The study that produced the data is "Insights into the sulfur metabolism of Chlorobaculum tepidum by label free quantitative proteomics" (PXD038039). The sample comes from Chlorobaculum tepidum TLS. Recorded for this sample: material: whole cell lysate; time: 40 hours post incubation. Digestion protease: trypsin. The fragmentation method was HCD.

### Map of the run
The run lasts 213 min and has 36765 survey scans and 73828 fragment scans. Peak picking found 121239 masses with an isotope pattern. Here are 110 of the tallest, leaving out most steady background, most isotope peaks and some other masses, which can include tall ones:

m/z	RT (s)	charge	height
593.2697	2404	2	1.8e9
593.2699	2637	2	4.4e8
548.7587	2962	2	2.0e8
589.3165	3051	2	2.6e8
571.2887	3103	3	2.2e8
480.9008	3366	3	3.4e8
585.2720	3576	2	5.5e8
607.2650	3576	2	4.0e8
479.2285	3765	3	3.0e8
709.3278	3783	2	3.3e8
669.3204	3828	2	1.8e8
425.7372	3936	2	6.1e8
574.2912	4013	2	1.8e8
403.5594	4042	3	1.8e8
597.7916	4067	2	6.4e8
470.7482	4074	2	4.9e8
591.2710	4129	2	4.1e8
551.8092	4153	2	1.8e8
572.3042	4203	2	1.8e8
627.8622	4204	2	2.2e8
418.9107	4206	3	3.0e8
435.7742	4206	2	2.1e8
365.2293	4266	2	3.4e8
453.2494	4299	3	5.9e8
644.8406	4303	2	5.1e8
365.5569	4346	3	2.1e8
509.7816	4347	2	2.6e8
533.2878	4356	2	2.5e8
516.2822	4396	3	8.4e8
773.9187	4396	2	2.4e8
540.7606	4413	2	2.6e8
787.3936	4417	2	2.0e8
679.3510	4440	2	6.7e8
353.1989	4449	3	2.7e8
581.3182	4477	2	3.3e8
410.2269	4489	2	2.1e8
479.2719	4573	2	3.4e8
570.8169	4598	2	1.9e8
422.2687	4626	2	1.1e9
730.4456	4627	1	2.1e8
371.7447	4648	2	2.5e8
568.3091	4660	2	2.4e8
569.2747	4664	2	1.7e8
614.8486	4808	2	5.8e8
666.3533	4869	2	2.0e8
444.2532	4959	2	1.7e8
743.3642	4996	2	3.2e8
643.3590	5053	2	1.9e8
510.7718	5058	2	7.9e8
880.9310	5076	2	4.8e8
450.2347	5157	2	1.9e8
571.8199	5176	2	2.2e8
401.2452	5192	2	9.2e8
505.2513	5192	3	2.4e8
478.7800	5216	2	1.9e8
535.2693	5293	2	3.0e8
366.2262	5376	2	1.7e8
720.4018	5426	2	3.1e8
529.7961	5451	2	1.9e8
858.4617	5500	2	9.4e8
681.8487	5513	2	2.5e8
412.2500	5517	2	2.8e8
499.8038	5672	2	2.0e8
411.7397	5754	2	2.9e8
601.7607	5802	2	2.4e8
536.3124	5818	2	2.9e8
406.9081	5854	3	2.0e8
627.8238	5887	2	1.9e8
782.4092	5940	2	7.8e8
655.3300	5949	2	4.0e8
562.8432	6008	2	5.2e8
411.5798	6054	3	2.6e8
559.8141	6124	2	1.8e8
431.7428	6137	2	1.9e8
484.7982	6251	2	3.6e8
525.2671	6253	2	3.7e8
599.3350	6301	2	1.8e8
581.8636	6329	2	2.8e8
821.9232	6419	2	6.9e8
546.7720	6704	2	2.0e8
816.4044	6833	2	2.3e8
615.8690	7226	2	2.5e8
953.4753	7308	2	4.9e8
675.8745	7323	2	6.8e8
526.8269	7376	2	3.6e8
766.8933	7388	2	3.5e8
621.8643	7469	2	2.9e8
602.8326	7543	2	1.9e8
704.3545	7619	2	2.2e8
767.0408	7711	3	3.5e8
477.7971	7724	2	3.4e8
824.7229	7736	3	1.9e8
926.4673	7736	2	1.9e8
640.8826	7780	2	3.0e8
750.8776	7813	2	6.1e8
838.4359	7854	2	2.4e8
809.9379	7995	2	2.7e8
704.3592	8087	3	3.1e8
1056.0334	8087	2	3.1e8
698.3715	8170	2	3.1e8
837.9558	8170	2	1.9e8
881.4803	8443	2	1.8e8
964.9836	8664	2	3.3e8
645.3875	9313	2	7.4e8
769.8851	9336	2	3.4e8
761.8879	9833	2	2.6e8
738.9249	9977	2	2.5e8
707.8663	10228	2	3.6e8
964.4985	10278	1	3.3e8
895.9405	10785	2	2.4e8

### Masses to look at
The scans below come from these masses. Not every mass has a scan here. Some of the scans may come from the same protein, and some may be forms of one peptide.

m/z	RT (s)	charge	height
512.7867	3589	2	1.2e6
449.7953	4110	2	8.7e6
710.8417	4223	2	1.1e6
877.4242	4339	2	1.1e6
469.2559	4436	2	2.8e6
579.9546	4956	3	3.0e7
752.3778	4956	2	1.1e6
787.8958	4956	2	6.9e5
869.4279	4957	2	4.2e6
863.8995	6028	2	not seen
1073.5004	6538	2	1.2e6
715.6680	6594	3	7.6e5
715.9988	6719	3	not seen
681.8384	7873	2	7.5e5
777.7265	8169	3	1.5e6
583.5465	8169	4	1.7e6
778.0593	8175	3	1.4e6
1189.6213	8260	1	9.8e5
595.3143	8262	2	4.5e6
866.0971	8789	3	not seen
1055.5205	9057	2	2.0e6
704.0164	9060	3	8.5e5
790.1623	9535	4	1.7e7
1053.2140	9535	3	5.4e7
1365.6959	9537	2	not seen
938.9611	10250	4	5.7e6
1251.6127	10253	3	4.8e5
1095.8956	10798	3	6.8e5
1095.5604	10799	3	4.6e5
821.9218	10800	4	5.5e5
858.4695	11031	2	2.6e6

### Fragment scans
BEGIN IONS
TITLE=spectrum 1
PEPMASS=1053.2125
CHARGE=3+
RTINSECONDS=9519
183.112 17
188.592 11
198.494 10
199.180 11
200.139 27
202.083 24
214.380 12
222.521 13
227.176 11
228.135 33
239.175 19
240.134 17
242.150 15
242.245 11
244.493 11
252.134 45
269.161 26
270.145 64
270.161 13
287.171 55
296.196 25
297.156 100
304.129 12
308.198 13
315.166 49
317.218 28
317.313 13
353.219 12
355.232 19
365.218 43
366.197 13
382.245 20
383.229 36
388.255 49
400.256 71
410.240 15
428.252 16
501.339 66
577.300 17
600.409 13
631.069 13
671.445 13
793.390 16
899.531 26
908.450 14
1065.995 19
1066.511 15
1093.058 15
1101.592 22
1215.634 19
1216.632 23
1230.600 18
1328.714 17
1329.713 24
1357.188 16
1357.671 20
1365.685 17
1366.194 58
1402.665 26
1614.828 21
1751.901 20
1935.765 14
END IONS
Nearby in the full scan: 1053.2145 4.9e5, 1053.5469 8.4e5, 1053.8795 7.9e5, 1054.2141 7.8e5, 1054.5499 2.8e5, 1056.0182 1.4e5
Peak labels: y3 +GLK = 317.218, y4 +A = 388.255, y5 +L = 501.339, y6 +V = 600.409, y7 +A = 671.445, y9 +NN = 899.531, y11 +SD = 1101.592, y12 +N = 1215.634, y13 +L = 1328.714, y17 = 1751.901, y21++ = 1093.058, y26++ = 1365.685, b3 +LGG = 228.135, b4 +S = 315.166, b5 +L = 428.252, y26-NH3++ = 1357.188, b4-H2O = 297.156, b5-H2O = 410.240, a3 = 200.139, a4 = 287.171, a5 = 400.256, int GGS = 202.083, int LAG = 242.150, int PAT-H2O = 252.134, int PAT = 270.145, int AVLA = 355.232, int LPAT = 383.229, y12 isotope = 1216.632, y13 isotope = 1329.713
Possible peptides:
  LGGSLPATLYAQYAHNTALNSDNNAVLAGLK | firm

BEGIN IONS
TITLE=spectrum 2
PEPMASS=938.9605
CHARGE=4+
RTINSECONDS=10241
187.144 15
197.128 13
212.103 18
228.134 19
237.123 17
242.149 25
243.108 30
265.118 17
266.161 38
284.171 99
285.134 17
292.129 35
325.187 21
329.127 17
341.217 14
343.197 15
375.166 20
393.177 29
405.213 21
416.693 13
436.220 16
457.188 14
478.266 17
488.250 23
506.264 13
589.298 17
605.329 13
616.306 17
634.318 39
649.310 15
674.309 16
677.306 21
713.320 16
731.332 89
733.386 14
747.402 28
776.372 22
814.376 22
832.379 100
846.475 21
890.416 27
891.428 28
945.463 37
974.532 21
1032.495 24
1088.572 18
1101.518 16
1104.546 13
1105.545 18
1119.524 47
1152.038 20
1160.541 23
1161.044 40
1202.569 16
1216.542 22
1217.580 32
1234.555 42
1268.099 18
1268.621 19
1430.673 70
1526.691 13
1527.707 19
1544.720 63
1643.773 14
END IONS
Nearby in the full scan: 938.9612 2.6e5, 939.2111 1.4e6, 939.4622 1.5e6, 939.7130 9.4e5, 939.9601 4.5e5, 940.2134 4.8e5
Peak labels: y2 +HK = 284.171, y6 = 674.309, y7 +G = 731.332, y8 +T = 832.379, y8++ = 416.693, y9 +L = 945.463, y10 +S = 1032.495, y11 +S = 1119.524, y12 +D = 1234.555, y14 +PV = 1430.673, y15 +N = 1544.720, y16 +V = 1643.773, y22++ = 1160.541, b3 +IGA = 242.149, b4 +T = 343.197, b5 +Y = 506.264, b6 +Q = 634.318, b7 +L = 747.402, b8 +V = 846.475, b9 +Q = 974.532, b10 +N = 1088.572, y2-H2O = 266.161, y5-H2O++ = 285.134, y7-H2O = 713.320, y8-H2O = 814.376, y11-H2O = 1101.518, y12-H2O = 1216.542, y22-NH3++ = 1152.038, b4-H2O = 325.187, b5-H2O = 488.250, b6-H2O = 616.306, a5 = 478.266, int PV = 197.128, int NP = 212.103, int VQ = 228.134, int TY-CO = 237.123, int QN = 243.108, int TY = 265.118, int YQ = 292.129, int QLV = 341.217, int TYQ-H2O = 375.166, int TYQ = 393.177, int YQL = 405.213, y22++ isotope = 1161.044
Possible peptides:
  IGATYQLVQNMTLGATYFHVNPVDSSLTGSTSDHK | firm

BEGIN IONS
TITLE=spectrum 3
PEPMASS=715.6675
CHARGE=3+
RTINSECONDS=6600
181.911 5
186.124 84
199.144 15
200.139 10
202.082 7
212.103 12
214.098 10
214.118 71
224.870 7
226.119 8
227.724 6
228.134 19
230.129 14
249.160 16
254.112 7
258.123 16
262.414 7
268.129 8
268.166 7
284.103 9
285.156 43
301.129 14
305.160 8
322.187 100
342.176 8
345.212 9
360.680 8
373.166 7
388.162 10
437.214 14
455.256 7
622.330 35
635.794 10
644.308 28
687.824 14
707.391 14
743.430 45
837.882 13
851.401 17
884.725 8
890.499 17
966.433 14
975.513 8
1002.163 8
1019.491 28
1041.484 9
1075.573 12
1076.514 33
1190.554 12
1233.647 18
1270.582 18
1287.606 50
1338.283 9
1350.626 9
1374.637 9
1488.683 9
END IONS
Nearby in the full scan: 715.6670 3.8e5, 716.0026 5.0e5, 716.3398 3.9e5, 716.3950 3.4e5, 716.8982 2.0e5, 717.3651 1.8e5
Peak labels: y2 +FR = 322.187, y3 +D = 437.214, y5 +GK = 622.330, y7 +ND = 851.401, y9 +PA = 1019.491, y10 +G = 1076.514, y11 +N = 1190.554, y12 +P = 1287.606, y12++ = 644.308, y13 +S = 1374.637, y13++ = 687.824, y14 +N = 1488.683, y15++ +W = 837.882, b2 +NV = 214.118, b3 +A = 285.156, y2-NH3 = 305.160, y12-NH3 = 1270.582, y12-NH3++ = 635.794, b3-NH3 = 268.129, a2 = 186.124, int NS = 202.082, int PN = 212.103, int GPA = 226.119, int AW-CO = 230.129, int AW = 258.123, int WN = 301.129, int WW = 373.166, int WNS = 388.162
Possible peptides:
  NVAWWNSPNGPANDGKDFR | firm
Probably mixed in: VVGTGQFPGTEVLK/2 at m/z 716.40, with b2 = 199.144, y7 = 743.430, y8 = 890.499, y10 = 1075.573, y12 = 1233.647

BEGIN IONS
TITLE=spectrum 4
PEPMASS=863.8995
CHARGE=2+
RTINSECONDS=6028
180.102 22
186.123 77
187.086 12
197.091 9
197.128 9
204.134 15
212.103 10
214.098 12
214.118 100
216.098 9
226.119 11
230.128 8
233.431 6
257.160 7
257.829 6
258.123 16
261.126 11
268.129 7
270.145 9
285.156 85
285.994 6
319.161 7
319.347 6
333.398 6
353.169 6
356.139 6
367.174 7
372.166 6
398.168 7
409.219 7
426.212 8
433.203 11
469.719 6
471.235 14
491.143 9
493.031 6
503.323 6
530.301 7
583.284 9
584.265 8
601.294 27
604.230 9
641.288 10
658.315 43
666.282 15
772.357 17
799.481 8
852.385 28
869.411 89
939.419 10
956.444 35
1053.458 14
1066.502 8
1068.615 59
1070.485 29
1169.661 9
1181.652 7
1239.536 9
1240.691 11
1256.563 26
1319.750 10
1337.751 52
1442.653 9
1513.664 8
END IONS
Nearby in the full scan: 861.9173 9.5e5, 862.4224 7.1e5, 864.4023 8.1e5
Compared with scan 3, this peptide measures about 418.20 Da lighter. Recurring here: scan 3's b2 and b3. Shifted by that mass: scan 3's y5 to 204.134 (y2 here), y7 to 433.203 (y4 here), y9 to 601.294 (y6 here), y10 to 658.315 (y7 here), y11 to 772.357 (y8 here).
Peak labels: y2 +GK = 204.134, y3 +D = 319.161, y4 +N = 433.203, y6 +PA = 601.294, y7 +G = 658.315, y8 +N = 772.357, y9 +P = 869.411, y10 +S = 956.444, y11 +N = 1070.485, y12 +W = 1256.563, y13 +W = 1442.653, b2 +NV = 214.118, b3 +A = 285.156, b4 +W = 471.235, y6-H2O = 583.284, y6-NH3 = 584.265, y7-NH3 = 641.288, y9-NH3 = 852.385, y10-NH3 = 939.419, y10-H2O++ = 469.719, y11-NH3 = 1053.458, y12-NH3 = 1239.536, b2-NH3 = 197.091, b3-NH3 = 268.129, a2 = 186.123, a3 = 257.160, int PN = 212.103, int GPA = 226.119, int AW-CO = 230.128, int AW = 258.123, int PAND = 398.168
Possible peptides:
  NVAWWNSPNGPANDGK | firm

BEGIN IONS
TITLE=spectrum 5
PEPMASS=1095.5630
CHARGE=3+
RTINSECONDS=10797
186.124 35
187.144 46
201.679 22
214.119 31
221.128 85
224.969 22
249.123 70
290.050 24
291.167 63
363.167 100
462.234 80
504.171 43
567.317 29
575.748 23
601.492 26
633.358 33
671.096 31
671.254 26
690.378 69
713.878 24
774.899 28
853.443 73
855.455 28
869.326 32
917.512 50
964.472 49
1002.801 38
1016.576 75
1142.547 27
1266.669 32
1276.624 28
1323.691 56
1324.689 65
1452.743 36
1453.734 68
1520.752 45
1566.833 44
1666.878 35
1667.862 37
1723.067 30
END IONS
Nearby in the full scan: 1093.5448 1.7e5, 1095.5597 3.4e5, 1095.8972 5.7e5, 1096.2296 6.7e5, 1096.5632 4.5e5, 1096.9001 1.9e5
Peak labels: y3 +SGK = 291.167, y6 +KDV = 633.358, y7 +G = 690.378, y8 +Y = 853.443, y12 = 1266.669, y13 +G = 1323.691, y14 +E = 1452.743, y16 +TI = 1666.878, b2 +TF = 249.123, b3 +N = 363.167, b4 +V = 462.234, b8 = 917.512, b9 +V = 1016.576, y2-H2O = 186.124, y9-NH3 = 964.472, y15-NH3++ = 774.899, a2 = 221.128, int NV = 214.119, int WDSD = 504.171, y13 isotope = 1324.689
Possible peptides:
  TFNVVKDLVWDSDVTIEGATLQYGKDVSGK | good

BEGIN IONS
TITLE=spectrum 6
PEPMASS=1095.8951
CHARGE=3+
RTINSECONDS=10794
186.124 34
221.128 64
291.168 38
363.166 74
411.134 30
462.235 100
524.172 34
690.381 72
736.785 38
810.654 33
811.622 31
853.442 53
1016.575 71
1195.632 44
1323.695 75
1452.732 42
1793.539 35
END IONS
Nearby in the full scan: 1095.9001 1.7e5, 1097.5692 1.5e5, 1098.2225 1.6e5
Peak labels: y3 +SGK = 291.168, y7 = 690.381, y8 +Y = 853.442, y11 +TLQ = 1195.632, y13 +GA = 1323.695, y14 +E = 1452.732, b3 +TFN = 363.166, b4 +V = 462.235, b9 = 1016.575, y2-H2O = 186.124, a2 = 221.128
Possible peptides:
  TFNVVKDLVWDSDVTIEGATLQYGKDVSGK isolated at M+1 | good

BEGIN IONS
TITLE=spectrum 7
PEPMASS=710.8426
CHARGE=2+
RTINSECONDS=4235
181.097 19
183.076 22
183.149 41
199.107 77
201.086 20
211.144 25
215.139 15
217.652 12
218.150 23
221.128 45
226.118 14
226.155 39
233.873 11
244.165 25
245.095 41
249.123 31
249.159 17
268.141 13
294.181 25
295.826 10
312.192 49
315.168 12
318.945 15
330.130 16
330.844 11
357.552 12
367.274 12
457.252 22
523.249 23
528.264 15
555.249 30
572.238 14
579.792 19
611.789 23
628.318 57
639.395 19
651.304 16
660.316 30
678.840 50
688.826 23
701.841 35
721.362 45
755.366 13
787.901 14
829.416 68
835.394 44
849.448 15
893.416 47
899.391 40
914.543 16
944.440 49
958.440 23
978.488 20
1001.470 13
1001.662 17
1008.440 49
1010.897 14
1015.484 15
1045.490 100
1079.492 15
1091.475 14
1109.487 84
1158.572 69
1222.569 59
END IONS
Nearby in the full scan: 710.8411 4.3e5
Peak labels: y6 = 721.362, y8 +GD = 893.416, y9 +D = 1008.440, y10 +T = 1109.487, y10++ = 555.249, y11 +L = 1222.569, y11++ = 611.789, y12++ +P = 660.316, b2 +TP = 199.107, b3 +L = 312.192, b5 +TD = 528.264, y8-CH4SO = 829.416, y9-CH4SO = 944.440, y10-CH4SO = 1045.490, y10-H2O = 1091.475, y10-CH4SO++ = 523.249, y11-CH4SO = 1158.572, y11-CH4SO++ = 579.792, y12-CH4SO++ = 628.318, y12-H2O++ = 651.304, b2-H2O = 181.097, b3-H2O = 294.181, parent-CH4SO++ = 678.840, parent-H2O++ = 701.841
Possible peptides:
  TPLTDGDRPM[Oxidation]SSK | firm

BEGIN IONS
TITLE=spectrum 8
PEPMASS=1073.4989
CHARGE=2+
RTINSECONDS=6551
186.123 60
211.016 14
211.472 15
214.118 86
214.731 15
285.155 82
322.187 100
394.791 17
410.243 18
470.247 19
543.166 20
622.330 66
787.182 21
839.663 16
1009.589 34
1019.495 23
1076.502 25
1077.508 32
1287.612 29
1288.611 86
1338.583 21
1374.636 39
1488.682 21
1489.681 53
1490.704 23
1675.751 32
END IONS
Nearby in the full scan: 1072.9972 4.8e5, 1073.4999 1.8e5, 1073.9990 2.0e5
Peak labels: y2 +FR = 322.187, y5 +GKD = 622.330, y9 = 1019.495, y10 +G = 1076.502, y12 +PN = 1287.612, y13 +S = 1374.636, y14 +N = 1488.682, b2 +NV = 214.118, b3 +A = 285.155, a2 = 186.123, y10 isotope = 1077.508, y12 isotope = 1288.611, y14 isotope = 1489.681
Possible peptides:
  NVAWWNSPNGPANDGKDFR isolated at M+1 | good
  NVAWWN[Deamidated]SPNGPANDGKDFR | speculative
A deamidated peptide is hard to tell from a heavier isotope of the unmodified one.

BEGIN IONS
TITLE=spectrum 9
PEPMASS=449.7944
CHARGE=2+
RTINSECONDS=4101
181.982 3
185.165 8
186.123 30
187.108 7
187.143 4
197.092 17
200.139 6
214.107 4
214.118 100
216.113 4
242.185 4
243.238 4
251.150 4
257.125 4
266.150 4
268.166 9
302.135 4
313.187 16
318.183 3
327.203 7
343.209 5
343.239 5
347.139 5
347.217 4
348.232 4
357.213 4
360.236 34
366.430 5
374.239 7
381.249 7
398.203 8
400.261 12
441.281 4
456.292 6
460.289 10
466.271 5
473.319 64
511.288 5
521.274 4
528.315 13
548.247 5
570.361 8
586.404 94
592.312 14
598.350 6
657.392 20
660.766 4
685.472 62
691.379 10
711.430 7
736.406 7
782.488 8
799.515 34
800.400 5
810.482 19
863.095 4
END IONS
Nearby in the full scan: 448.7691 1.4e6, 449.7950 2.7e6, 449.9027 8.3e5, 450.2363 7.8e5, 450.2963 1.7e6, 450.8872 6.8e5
Peak labels: y3 +GKR = 360.236, y4 +L = 473.319, y5 +L = 586.404, y6 +V = 685.472, y6++ = 343.239, y7 +N = 799.515, y7++ = 400.261, b2 +VN = 214.118, b3 +V = 313.187, y3-NH3 = 343.209, y4-NH3 = 456.292, y7-NH3 = 782.488, b2-NH3 = 197.092, a2 = 186.123, parent-NH3++ = 441.281, int NVL = 327.203
Possible peptides:
  VNVLLGKR | firm

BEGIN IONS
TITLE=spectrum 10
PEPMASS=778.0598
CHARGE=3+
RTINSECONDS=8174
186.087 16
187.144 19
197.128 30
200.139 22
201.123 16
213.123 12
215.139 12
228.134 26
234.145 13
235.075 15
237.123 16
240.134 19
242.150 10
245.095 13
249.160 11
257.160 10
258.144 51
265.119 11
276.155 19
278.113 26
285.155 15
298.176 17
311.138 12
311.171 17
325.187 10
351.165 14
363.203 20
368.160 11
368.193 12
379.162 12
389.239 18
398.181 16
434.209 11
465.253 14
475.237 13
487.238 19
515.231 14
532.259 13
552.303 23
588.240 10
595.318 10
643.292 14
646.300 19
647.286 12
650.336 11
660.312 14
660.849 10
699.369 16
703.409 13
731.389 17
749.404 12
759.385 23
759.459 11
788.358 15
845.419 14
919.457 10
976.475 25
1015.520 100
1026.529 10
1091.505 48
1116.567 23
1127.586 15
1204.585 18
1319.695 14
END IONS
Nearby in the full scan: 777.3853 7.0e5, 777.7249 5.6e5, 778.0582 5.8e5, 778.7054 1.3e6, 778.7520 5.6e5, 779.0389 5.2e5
Peak labels: y2 +EK = 276.155, y3 +I = 389.239, y4 +Y = 552.303, y5 +F = 699.369, y7 +GY = 919.457, y8 +G = 976.475, y9 +D = 1091.505, y10 +L = 1204.585, b3 +LGS = 258.144, b10 = 1026.529, b11 +T = 1127.586, b3-H2O = 240.134, int GGY = 278.113, int GYF = 368.160, int PGGW = 398.181
Possible peptides:
  LGSDKKPGGWTLDGGYFYIEK isolated at M+1 | firm

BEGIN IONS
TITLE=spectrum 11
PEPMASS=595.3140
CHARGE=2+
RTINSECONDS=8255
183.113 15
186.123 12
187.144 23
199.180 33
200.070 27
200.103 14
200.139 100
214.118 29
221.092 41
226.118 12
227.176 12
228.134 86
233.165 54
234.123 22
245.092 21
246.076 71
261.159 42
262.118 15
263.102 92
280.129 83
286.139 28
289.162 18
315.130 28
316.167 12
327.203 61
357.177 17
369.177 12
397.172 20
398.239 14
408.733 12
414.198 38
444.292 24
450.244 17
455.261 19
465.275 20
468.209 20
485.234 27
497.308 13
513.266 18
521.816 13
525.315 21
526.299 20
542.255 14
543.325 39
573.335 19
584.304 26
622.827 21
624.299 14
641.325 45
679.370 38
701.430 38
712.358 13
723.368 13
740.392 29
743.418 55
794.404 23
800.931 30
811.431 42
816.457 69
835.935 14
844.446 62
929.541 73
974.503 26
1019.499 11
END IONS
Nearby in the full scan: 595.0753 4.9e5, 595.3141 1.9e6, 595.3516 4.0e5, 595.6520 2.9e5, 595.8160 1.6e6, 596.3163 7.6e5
Peak labels: y2 +NF = 280.129, b2 +NL = 228.134, b3 +V = 327.203, b4 +Q = 455.261, b5 +A = 526.299, b6 +D = 641.325, b7 +V = 740.392, b8 +A = 811.431, y2-H2O = 262.118, y2-NH3 = 263.102, b6-NH3 = 624.299, b7-NH3 = 723.368, b8-NH3 = 794.404, a2 = 200.139, int ADV = 286.139, int QAD = 315.130, int ADVA = 357.177, int VQAD = 414.198
Possible peptides:
  NLVQADVAVNF | firm

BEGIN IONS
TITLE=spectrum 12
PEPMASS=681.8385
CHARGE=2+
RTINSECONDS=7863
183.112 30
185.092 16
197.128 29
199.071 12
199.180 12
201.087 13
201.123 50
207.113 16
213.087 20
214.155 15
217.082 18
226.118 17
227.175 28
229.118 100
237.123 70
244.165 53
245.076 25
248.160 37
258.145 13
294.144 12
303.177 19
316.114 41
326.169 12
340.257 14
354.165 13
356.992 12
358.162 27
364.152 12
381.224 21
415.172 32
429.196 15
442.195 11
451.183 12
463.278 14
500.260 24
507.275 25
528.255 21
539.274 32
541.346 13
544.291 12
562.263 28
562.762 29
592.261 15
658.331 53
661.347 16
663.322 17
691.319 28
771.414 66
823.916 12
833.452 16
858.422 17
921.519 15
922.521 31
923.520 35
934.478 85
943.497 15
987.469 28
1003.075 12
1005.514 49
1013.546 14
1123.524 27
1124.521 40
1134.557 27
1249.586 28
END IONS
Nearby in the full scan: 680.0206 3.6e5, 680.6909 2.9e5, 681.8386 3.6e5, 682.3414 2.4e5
Peak labels: y2 +PK = 244.165, y3 +H = 381.224, y4 +Y = 544.291, y5 +N = 658.331, y6 +I = 771.414, y7 +Y = 934.478, y8 +A = 1005.514, y9 +E = 1134.557, y10 +D = 1249.586, b2 +LD = 229.118, b3 +E = 358.162, b4 +A = 429.196, b5 +Y = 592.261, a2 = 201.123, int DEA = 316.114, int EAY = 364.152, int NYH = 415.172, int INYH = 528.255
Possible peptides:
  LDEAYINYHPK | firm

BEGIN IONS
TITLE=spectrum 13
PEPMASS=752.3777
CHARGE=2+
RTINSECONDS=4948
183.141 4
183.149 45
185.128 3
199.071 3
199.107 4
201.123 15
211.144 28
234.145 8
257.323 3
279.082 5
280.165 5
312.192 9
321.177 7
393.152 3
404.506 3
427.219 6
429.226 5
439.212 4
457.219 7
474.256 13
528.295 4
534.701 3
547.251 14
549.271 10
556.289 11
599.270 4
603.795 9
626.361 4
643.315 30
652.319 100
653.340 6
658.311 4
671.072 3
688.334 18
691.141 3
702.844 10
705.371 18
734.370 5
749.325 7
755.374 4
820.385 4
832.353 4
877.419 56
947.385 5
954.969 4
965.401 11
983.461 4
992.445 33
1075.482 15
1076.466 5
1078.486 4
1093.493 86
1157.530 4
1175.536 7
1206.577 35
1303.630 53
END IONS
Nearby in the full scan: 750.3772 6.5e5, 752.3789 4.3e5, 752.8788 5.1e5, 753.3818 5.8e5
Peak labels: y2 +SK = 234.145, y3 +S = 321.177, y5 +PM = 549.271, y6 +R = 705.371, y8 +GD = 877.419, y8++ = 439.212, y9 +D = 992.445, y10 +T = 1093.493, y10++ = 547.251, y11 +L = 1206.577, y11++ = 603.795, y12 +P = 1303.630, y12++ = 652.319, y13++ +T = 702.844, b2 +VT = 201.123, y10-H2O = 1075.482, y10-NH3 = 1076.466, y12-H2O++ = 643.315, b3-H2O = 280.165, int PL-CO = 183.149, int TP = 199.107, int PL = 211.144, int TPL = 312.192, int PLTD = 427.219, int PLTDGD = 599.270
Possible peptides:
  VTPLTDGDRPMSSK | firm

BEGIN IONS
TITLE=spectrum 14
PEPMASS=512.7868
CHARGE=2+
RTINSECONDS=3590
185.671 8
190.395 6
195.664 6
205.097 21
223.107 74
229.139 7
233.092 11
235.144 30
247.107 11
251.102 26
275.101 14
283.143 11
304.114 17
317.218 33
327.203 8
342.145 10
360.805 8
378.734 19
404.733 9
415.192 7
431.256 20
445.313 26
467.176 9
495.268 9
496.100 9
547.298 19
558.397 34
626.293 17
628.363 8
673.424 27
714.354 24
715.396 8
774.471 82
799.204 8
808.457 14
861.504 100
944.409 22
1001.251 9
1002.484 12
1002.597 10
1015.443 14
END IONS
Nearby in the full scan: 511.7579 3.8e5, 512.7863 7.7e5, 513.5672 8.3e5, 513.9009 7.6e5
Peak labels: y3 +GLK = 317.218, y4 +K = 445.313, y5 +I = 558.397, y6 +D = 673.424, y7 +T = 774.471, y8 +S = 861.504, y8++ = 431.256, b2 +YS = 251.102, b4 +TD = 467.176, y7-H2O++ = 378.734, b2-H2O = 233.092, a2 = 223.107, int STD = 304.114
Possible peptides:
  YSTDIKGLK | firm

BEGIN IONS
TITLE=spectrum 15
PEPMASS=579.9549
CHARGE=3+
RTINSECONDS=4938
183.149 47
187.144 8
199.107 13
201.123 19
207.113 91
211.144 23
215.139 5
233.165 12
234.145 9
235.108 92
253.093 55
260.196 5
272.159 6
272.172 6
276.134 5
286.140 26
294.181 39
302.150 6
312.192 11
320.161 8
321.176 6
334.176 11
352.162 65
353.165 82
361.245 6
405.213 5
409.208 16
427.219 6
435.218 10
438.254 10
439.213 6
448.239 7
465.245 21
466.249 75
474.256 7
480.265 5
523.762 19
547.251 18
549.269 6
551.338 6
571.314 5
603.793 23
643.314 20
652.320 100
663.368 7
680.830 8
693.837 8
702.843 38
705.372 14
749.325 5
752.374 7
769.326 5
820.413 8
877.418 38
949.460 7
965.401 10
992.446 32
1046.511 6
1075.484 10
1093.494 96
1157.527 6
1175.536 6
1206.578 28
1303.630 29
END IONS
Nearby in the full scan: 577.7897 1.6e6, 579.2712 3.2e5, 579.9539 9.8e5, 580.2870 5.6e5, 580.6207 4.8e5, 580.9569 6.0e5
Compared with scan 13, the neutral mass is about 234.10 Da heavier. The two peak together, so the shorter may have broken off the longer in the ion source. Recurring here: scan 13's y9, y10, y10++, y11, y11++, y12, y12++ and y13++.
Peak labels: y2 +SK = 234.145, y3 +S = 321.176, y5 +PM = 549.269, y6 +R = 705.372, y8 +GD = 877.418, y8++ = 439.213, y9 +D = 992.446, y10 +T = 1093.494, y10++ = 547.251, y11 +L = 1206.578, y11++ = 603.793, y12 +P = 1303.630, y12++ = 652.320, y13++ +T = 702.843, y14++ +V = 752.374, b2 +YA = 235.108, b3 +V = 334.176, y10-H2O = 1075.484, y12-H2O++ = 643.314, y13-H2O++ = 693.837, a2 = 207.113, int PL-CO = 183.149, int LT-CO = 187.144, int TP = 199.107, int VT = 201.123, int PL = 211.144, int LT = 215.139, int AVT = 272.159, int TPL-H2O = 294.181, int TPL = 312.192, int PLTD = 427.219
Possible peptides:
  YAVTPLTDGDRPMSSK | firm

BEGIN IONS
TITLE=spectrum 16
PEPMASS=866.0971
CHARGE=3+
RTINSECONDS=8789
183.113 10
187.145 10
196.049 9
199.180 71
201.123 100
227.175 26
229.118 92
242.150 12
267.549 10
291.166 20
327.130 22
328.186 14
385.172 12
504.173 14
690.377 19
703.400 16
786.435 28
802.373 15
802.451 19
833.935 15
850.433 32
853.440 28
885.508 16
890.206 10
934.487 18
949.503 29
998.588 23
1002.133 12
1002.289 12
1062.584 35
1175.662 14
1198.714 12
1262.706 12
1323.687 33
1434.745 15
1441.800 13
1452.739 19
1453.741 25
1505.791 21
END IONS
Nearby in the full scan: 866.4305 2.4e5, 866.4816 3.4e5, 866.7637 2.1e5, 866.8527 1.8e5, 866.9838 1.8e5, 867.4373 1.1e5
Compared with scan 5, the neutral mass is about 688.40 Da lighter. The peaks in common include scan 5's y3, y7, y8, y13 and y14. Moved by the same mass: that scan's b8 to 229.118 (b2 here), b9 to 328.186 (b3 here).
Peak labels: y3 +SGK = 291.166, y7 = 690.377, y8 +Y = 853.440, y13 = 1323.687, y14 +E = 1452.739, y16++ +TI = 833.935, b2 +DL = 229.118, b3 +V = 328.186, a2 = 201.123, int WDSD = 504.173, y14 isotope = 1453.741
Possible peptides:
  DLVWDSDVTIEGATLQYGKDVSGK | good
Probably mixed in: LIAGDSLLVM[Oxidation]NSLLEK/2 at m/z 866.48, with b2 = 227.175, y6 = 703.400, y7 = 850.433, y8 = 949.503, y9 = 1062.584, y10 = 1175.662, y11 = 1262.706, y13 = 1434.745, y14 = 1505.791

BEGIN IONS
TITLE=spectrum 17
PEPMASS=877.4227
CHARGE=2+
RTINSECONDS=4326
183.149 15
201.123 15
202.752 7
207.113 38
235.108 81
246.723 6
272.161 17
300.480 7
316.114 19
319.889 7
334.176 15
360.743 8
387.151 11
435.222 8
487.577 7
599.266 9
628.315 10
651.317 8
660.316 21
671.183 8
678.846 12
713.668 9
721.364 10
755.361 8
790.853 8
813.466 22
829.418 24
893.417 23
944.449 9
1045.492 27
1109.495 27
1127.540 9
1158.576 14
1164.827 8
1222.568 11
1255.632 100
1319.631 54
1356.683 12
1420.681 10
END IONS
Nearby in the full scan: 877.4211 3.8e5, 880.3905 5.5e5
Relative to scan 15, this peptide measures about 15.99 Da heavier. Recurring here: that scan's b2 and b3. Moved by the same mass: that scan's y6 to 721.364, y8 to 893.417, y10 to 1109.495, y11 to 1222.568, y12 to 1319.631.
Peak labels: y6 = 721.364, y8 +GD = 893.417, y10 +TD = 1109.495, y11 +L = 1222.568, y12 +P = 1319.631, y12++ = 660.316, y13 +T = 1420.681, b2 +YA = 235.108, b3 +V = 334.176, b4 +T = 435.222, y8-CH4SO = 829.418, y9-CH4SO = 944.449, y10-CH4SO = 1045.492, y11-CH4SO = 1158.576, y12-CH4SO = 1255.632, y12-CH4SO++ = 628.315, y12-H2O++ = 651.317, y13-CH4SO = 1356.683, a2 = 207.113, int VT = 201.123, int AVT = 272.161, int PLTDGD = 599.266
Possible peptides:
  YAVTPLTDGDRPM[Oxidation]SSK | good

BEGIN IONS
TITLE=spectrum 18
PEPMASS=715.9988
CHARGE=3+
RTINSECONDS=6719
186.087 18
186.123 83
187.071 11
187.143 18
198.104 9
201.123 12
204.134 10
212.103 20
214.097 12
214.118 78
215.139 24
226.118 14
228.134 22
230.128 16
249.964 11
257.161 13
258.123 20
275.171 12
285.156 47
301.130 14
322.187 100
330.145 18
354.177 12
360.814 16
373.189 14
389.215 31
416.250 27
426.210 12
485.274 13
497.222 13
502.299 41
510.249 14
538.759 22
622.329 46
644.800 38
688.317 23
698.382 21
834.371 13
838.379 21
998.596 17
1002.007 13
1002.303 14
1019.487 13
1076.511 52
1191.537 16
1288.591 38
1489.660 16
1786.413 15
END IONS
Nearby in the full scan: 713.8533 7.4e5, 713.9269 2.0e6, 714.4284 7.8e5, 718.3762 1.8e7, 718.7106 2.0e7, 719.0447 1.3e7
Relative to scan 3, the neutral mass is about 0.99 Da heavier. Recurring here: that scan's b2, b3, y2, y5, y9 and y10. Shifted by that mass, divided by the ion's charge: scan 3's y11 to 1191.537, y12 to 1288.591, y12++ to 644.800, y13++ to 688.317, y14 to 1489.660.
Peak labels: y2 +FR = 322.187, y5 +GKD = 622.329, y9 = 1019.487, y9++ = 510.249, y10 +G = 1076.511, y10++ = 538.759, y11 +N[Deamidated] = 1191.537, y12 +P = 1288.591, y12++ = 644.800, y13++ +S = 688.317, y14 +N = 1489.660, y15++ +W = 838.379, b2 +NV = 214.118, b3 +A = 285.156, y7-NH3 = 834.371, a2 = 186.123, a3 = 257.161, int AN = 186.087, int GPA = 226.118, int AW-CO = 230.128, int AW = 258.123, int WN = 301.130
Possible peptides:
  NVAWWNSPN[Deamidated]GPANDGKDFR | firm

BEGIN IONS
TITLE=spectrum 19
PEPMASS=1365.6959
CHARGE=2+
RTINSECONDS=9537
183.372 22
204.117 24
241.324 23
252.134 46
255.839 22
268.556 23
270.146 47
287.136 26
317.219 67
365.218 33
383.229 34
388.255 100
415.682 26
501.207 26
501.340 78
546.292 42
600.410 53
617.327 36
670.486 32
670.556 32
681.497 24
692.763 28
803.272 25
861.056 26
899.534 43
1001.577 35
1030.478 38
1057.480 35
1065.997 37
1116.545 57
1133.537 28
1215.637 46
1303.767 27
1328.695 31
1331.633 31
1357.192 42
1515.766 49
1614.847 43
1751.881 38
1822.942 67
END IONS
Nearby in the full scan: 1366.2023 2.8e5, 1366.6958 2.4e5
Against scan 1, this peptide measures about 427.24 Da lighter. Shared peaks include that scan's y3, y4, y5, y6, y9 and y12.
Peak labels: y3 +GLK = 317.219, y4 +A = 388.255, y5 +L = 501.340, y6 +V = 600.410, y9 +NNA = 899.534, y12 +NSD = 1215.637, y16 = 1614.847, y18 +AH = 1822.942, b3 +PAT = 270.146, b4 +L = 383.229, b5 +Y = 546.292, b6 +A = 617.327, b10 = 1116.545, b12 +NT = 1331.633, b14 +AL = 1515.766, b19++ = 1030.478, b20++ +A = 1065.997, b3-H2O = 252.134, b4-H2O = 365.218, b20-NH3++ = 1057.480, parent-NH3++ = 1357.192, int NTA = 287.136
Possible peptides:
  PATLYAQYAHNTALNSDNNAVLAGLK | firm

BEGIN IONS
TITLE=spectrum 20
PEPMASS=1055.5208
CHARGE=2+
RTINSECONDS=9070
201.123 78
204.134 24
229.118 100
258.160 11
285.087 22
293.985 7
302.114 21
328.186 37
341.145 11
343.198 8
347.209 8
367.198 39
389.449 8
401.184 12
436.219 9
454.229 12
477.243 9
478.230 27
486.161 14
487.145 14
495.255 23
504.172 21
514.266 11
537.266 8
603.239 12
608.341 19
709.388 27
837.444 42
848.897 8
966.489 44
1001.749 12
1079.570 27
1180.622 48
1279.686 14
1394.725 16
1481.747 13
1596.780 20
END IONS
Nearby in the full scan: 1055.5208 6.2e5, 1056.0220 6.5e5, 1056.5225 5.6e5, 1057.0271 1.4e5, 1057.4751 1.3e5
Relative to scan 16, this peptide measures about 486.24 Da lighter. Recurring here: that scan's b2 and b3. Shifted by that mass: that scan's y7 to 204.134 (y2 here), y8 to 367.198 (y3 here), y13 to 837.444 (y8 here), y14 to 966.489 (y9 here).
Peak labels: y2 +GK = 204.134, y3 +Y = 367.198, y4 +Q = 495.255, y5 +L = 608.341, y6 +T = 709.388, y8 +GA = 837.444, y9 +E = 966.489, y10 +I = 1079.570, y11 +T = 1180.622, y12 +V = 1279.686, y13 +D = 1394.725, y14 +S = 1481.747, y15 +D = 1596.780, b2 +DL = 229.118, b3 +V = 328.186, b4 +W = 514.266, y4-H2O = 477.243, y4-NH3 = 478.230, a2 = 201.123, int WD = 302.114, int TLQ = 343.198, int VWD = 401.184, int WDSD = 504.172
Possible peptides:
  DLVWDSDVTIEGATLQYGK | firm

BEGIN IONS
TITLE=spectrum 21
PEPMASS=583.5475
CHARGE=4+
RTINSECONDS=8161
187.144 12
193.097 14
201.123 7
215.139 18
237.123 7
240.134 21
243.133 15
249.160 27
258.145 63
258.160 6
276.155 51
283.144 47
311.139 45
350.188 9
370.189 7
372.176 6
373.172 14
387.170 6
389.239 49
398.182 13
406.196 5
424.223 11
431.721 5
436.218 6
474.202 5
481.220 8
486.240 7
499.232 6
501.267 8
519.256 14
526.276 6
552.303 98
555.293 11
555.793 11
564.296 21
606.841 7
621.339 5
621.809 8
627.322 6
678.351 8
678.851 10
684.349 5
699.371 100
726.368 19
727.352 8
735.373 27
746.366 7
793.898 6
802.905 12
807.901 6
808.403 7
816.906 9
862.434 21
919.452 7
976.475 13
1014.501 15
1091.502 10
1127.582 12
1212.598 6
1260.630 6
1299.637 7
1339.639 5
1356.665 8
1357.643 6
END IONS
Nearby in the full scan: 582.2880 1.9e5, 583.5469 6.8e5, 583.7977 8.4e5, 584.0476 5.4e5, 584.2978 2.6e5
Peak labels: y2 +EK = 276.155, y3 +I = 389.239, y4 +Y = 552.303, y5 +F = 699.371, y5++ = 350.188, y6 +Y = 862.434, y6++ = 431.721, y7 +G = 919.452, y8 +G = 976.475, y9 +D = 1091.502, y12++ +WTL = 746.366, b3 +LGS = 258.145, b4 +D = 373.172, b5 +K = 501.267, b11 = 1127.582, b11++ = 564.296, b13++ +LD = 678.351, b15++ +GG = 735.373, b16++ +Y = 816.906, b3-H2O = 240.134, b11-H2O++ = 555.293, b15-H2O++ = 726.368, b16-H2O++ = 807.901, int TL-CO = 187.144, int TL = 215.139, int IE = 243.133, int YF-CO = 283.144, int YF = 311.139, int PGGW = 398.182, int YIE = 406.196, int FYI = 424.223, int YFY = 474.202, int PGGWT = 499.232, b11-H2O++ isotope = 555.793, b13++ isotope = 678.851, b16-H2O++ isotope = 808.403
Possible peptides:
  LGSDKKPGGWTLDGGYFYIEK | firm

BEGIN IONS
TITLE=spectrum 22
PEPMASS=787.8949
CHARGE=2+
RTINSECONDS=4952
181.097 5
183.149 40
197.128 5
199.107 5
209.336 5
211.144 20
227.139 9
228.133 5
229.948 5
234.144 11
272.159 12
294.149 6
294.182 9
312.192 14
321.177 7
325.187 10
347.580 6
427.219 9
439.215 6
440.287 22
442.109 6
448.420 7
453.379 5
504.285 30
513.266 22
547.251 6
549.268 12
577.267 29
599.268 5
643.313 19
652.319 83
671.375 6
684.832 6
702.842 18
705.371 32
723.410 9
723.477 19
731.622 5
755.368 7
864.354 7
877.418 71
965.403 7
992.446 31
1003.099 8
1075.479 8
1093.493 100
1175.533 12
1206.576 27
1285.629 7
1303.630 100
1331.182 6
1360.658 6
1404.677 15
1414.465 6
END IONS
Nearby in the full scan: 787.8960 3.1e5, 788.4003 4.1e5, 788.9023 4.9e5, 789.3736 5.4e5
Compared with scan 13, the neutral mass is about 71.03 Da heavier. The two peak together, so the shorter may have broken off the longer in the ion source. Recurring here: that scan's y8++, y9, y10, y10++, y11, y12, y12++ and y13++. Moved by the same mass: that scan's b2 to 272.159 (b3 here).
Peak labels: y2 +SK = 234.144, y3 +S = 321.177, y5 +PM = 549.268, y6 +R = 705.371, y8 +GD = 877.418, y8++ = 439.215, y9 +D = 992.446, y10 +T = 1093.493, y10++ = 547.251, y11 +L = 1206.576, y12 +P = 1303.630, y12++ = 652.319, y13 +T = 1404.677, y13++ = 702.842, b3 +AVT = 272.159, y10-H2O = 1075.479, y12-H2O = 1285.629, y12-H2O++ = 643.313, int TP-H2O = 181.097, int PL-CO = 183.149, int TP = 199.107, int PL = 211.144, int TPL-H2O = 294.182, int TPL = 312.192, int PLTD = 427.219, int PLTDGD = 599.268
Possible peptides:
  AVTPLTDGDRPMSSK | firm

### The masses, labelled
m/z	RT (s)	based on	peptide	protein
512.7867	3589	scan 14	YSTDIKGLK	Porin domain-containing protein (Q8KE01)
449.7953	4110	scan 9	VNVLLGKR	Porin domain-containing protein (Q8KE01)
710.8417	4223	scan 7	TPLTDGDRPM[Oxidation]SSK	Porin domain-containing protein (Q8KE01)
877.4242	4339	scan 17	YAVTPLTDGDRPM[Oxidation]SSK	Porin domain-containing protein (Q8KE01)
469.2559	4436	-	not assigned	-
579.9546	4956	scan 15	YAVTPLTDGDRPMSSK	Porin domain-containing protein (Q8KE01)
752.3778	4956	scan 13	VTPLTDGDRPMSSK	Porin domain-containing protein (Q8KE01)
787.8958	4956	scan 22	AVTPLTDGDRPMSSK	Porin domain-containing protein (Q8KE01)
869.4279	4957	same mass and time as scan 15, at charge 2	YAVTPLTDGDRPMSSK	Porin domain-containing protein (Q8KE01)
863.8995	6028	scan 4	NVAWWNSPNGPANDGK	Porin domain-containing protein (Q8KE01)
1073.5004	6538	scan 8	NVAWWNSPNGPANDGKDFR isolated at M+1	Porin domain-containing protein (Q8KE01)
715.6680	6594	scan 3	NVAWWNSPNGPANDGKDFR	Porin domain-containing protein (Q8KE01)
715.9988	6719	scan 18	NVAWWNSPN[Deamidated]GPANDGKDFR	Porin domain-containing protein (Q8KE01)
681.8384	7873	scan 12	LDEAYINYHPK	Porin domain-containing protein (Q8KE01)
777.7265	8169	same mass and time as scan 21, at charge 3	LGSDKKPGGWTLDGGYFYIEK	Porin domain-containing protein (Q8KE01)
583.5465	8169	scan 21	LGSDKKPGGWTLDGGYFYIEK	Porin domain-containing protein (Q8KE01)
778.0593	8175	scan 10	LGSDKKPGGWTLDGGYFYIEK isolated at M+1	Porin domain-containing protein (Q8KE01)
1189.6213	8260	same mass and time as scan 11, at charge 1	NLVQADVAVNF	Porin domain-containing protein (Q8KE01)
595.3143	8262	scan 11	NLVQADVAVNF	Porin domain-containing protein (Q8KE01)
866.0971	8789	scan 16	DLVWDSDVTIEGATLQYGKDVSGK	Porin domain-containing protein (Q8KE01)
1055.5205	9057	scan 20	DLVWDSDVTIEGATLQYGK	Porin domain-containing protein (Q8KE01)
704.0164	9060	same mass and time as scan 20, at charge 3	DLVWDSDVTIEGATLQYGK	Porin domain-containing protein (Q8KE01)
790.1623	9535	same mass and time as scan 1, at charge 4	LGGSLPATLYAQYAHNTALNSDNNAVLAGLK	Porin domain-containing protein (Q8KE01)
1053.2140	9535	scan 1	LGGSLPATLYAQYAHNTALNSDNNAVLAGLK	Porin domain-containing protein (Q8KE01)
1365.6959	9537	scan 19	PATLYAQYAHNTALNSDNNAVLAGLK	Porin domain-containing protein (Q8KE01)
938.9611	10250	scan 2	IGATYQLVQNMTLGATYFHVNPVDSSLTGSTSDHK	Porin domain-containing protein (Q8KE01)
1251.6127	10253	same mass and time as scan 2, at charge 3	IGATYQLVQNMTLGATYFHVNPVDSSLTGSTSDHK	Porin domain-containing protein (Q8KE01)
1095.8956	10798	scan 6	TFNVVKDLVWDSDVTIEGATLQYGKDVSGK isolated at M+1	Porin domain-containing protein (Q8KE01)
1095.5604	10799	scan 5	TFNVVKDLVWDSDVTIEGATLQYGKDVSGK	Porin domain-containing protein (Q8KE01)
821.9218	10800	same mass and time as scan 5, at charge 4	TFNVVKDLVWDSDVTIEGATLQYGKDVSGK	Porin domain-containing protein (Q8KE01)
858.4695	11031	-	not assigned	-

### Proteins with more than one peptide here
- Scans 1, 2, 3, 4, 5, 6, 7, 8, 9, 10, 11, 12, 13, 14, 15, 16, 17, 18, 19, 20, 21 and 22: 17 peptides of Porin domain-containing protein (CT0893, Q8KE01). These scans cover residues 124-134, 140-147, 152-181, 236-254 and 266-388 of its 388 residues.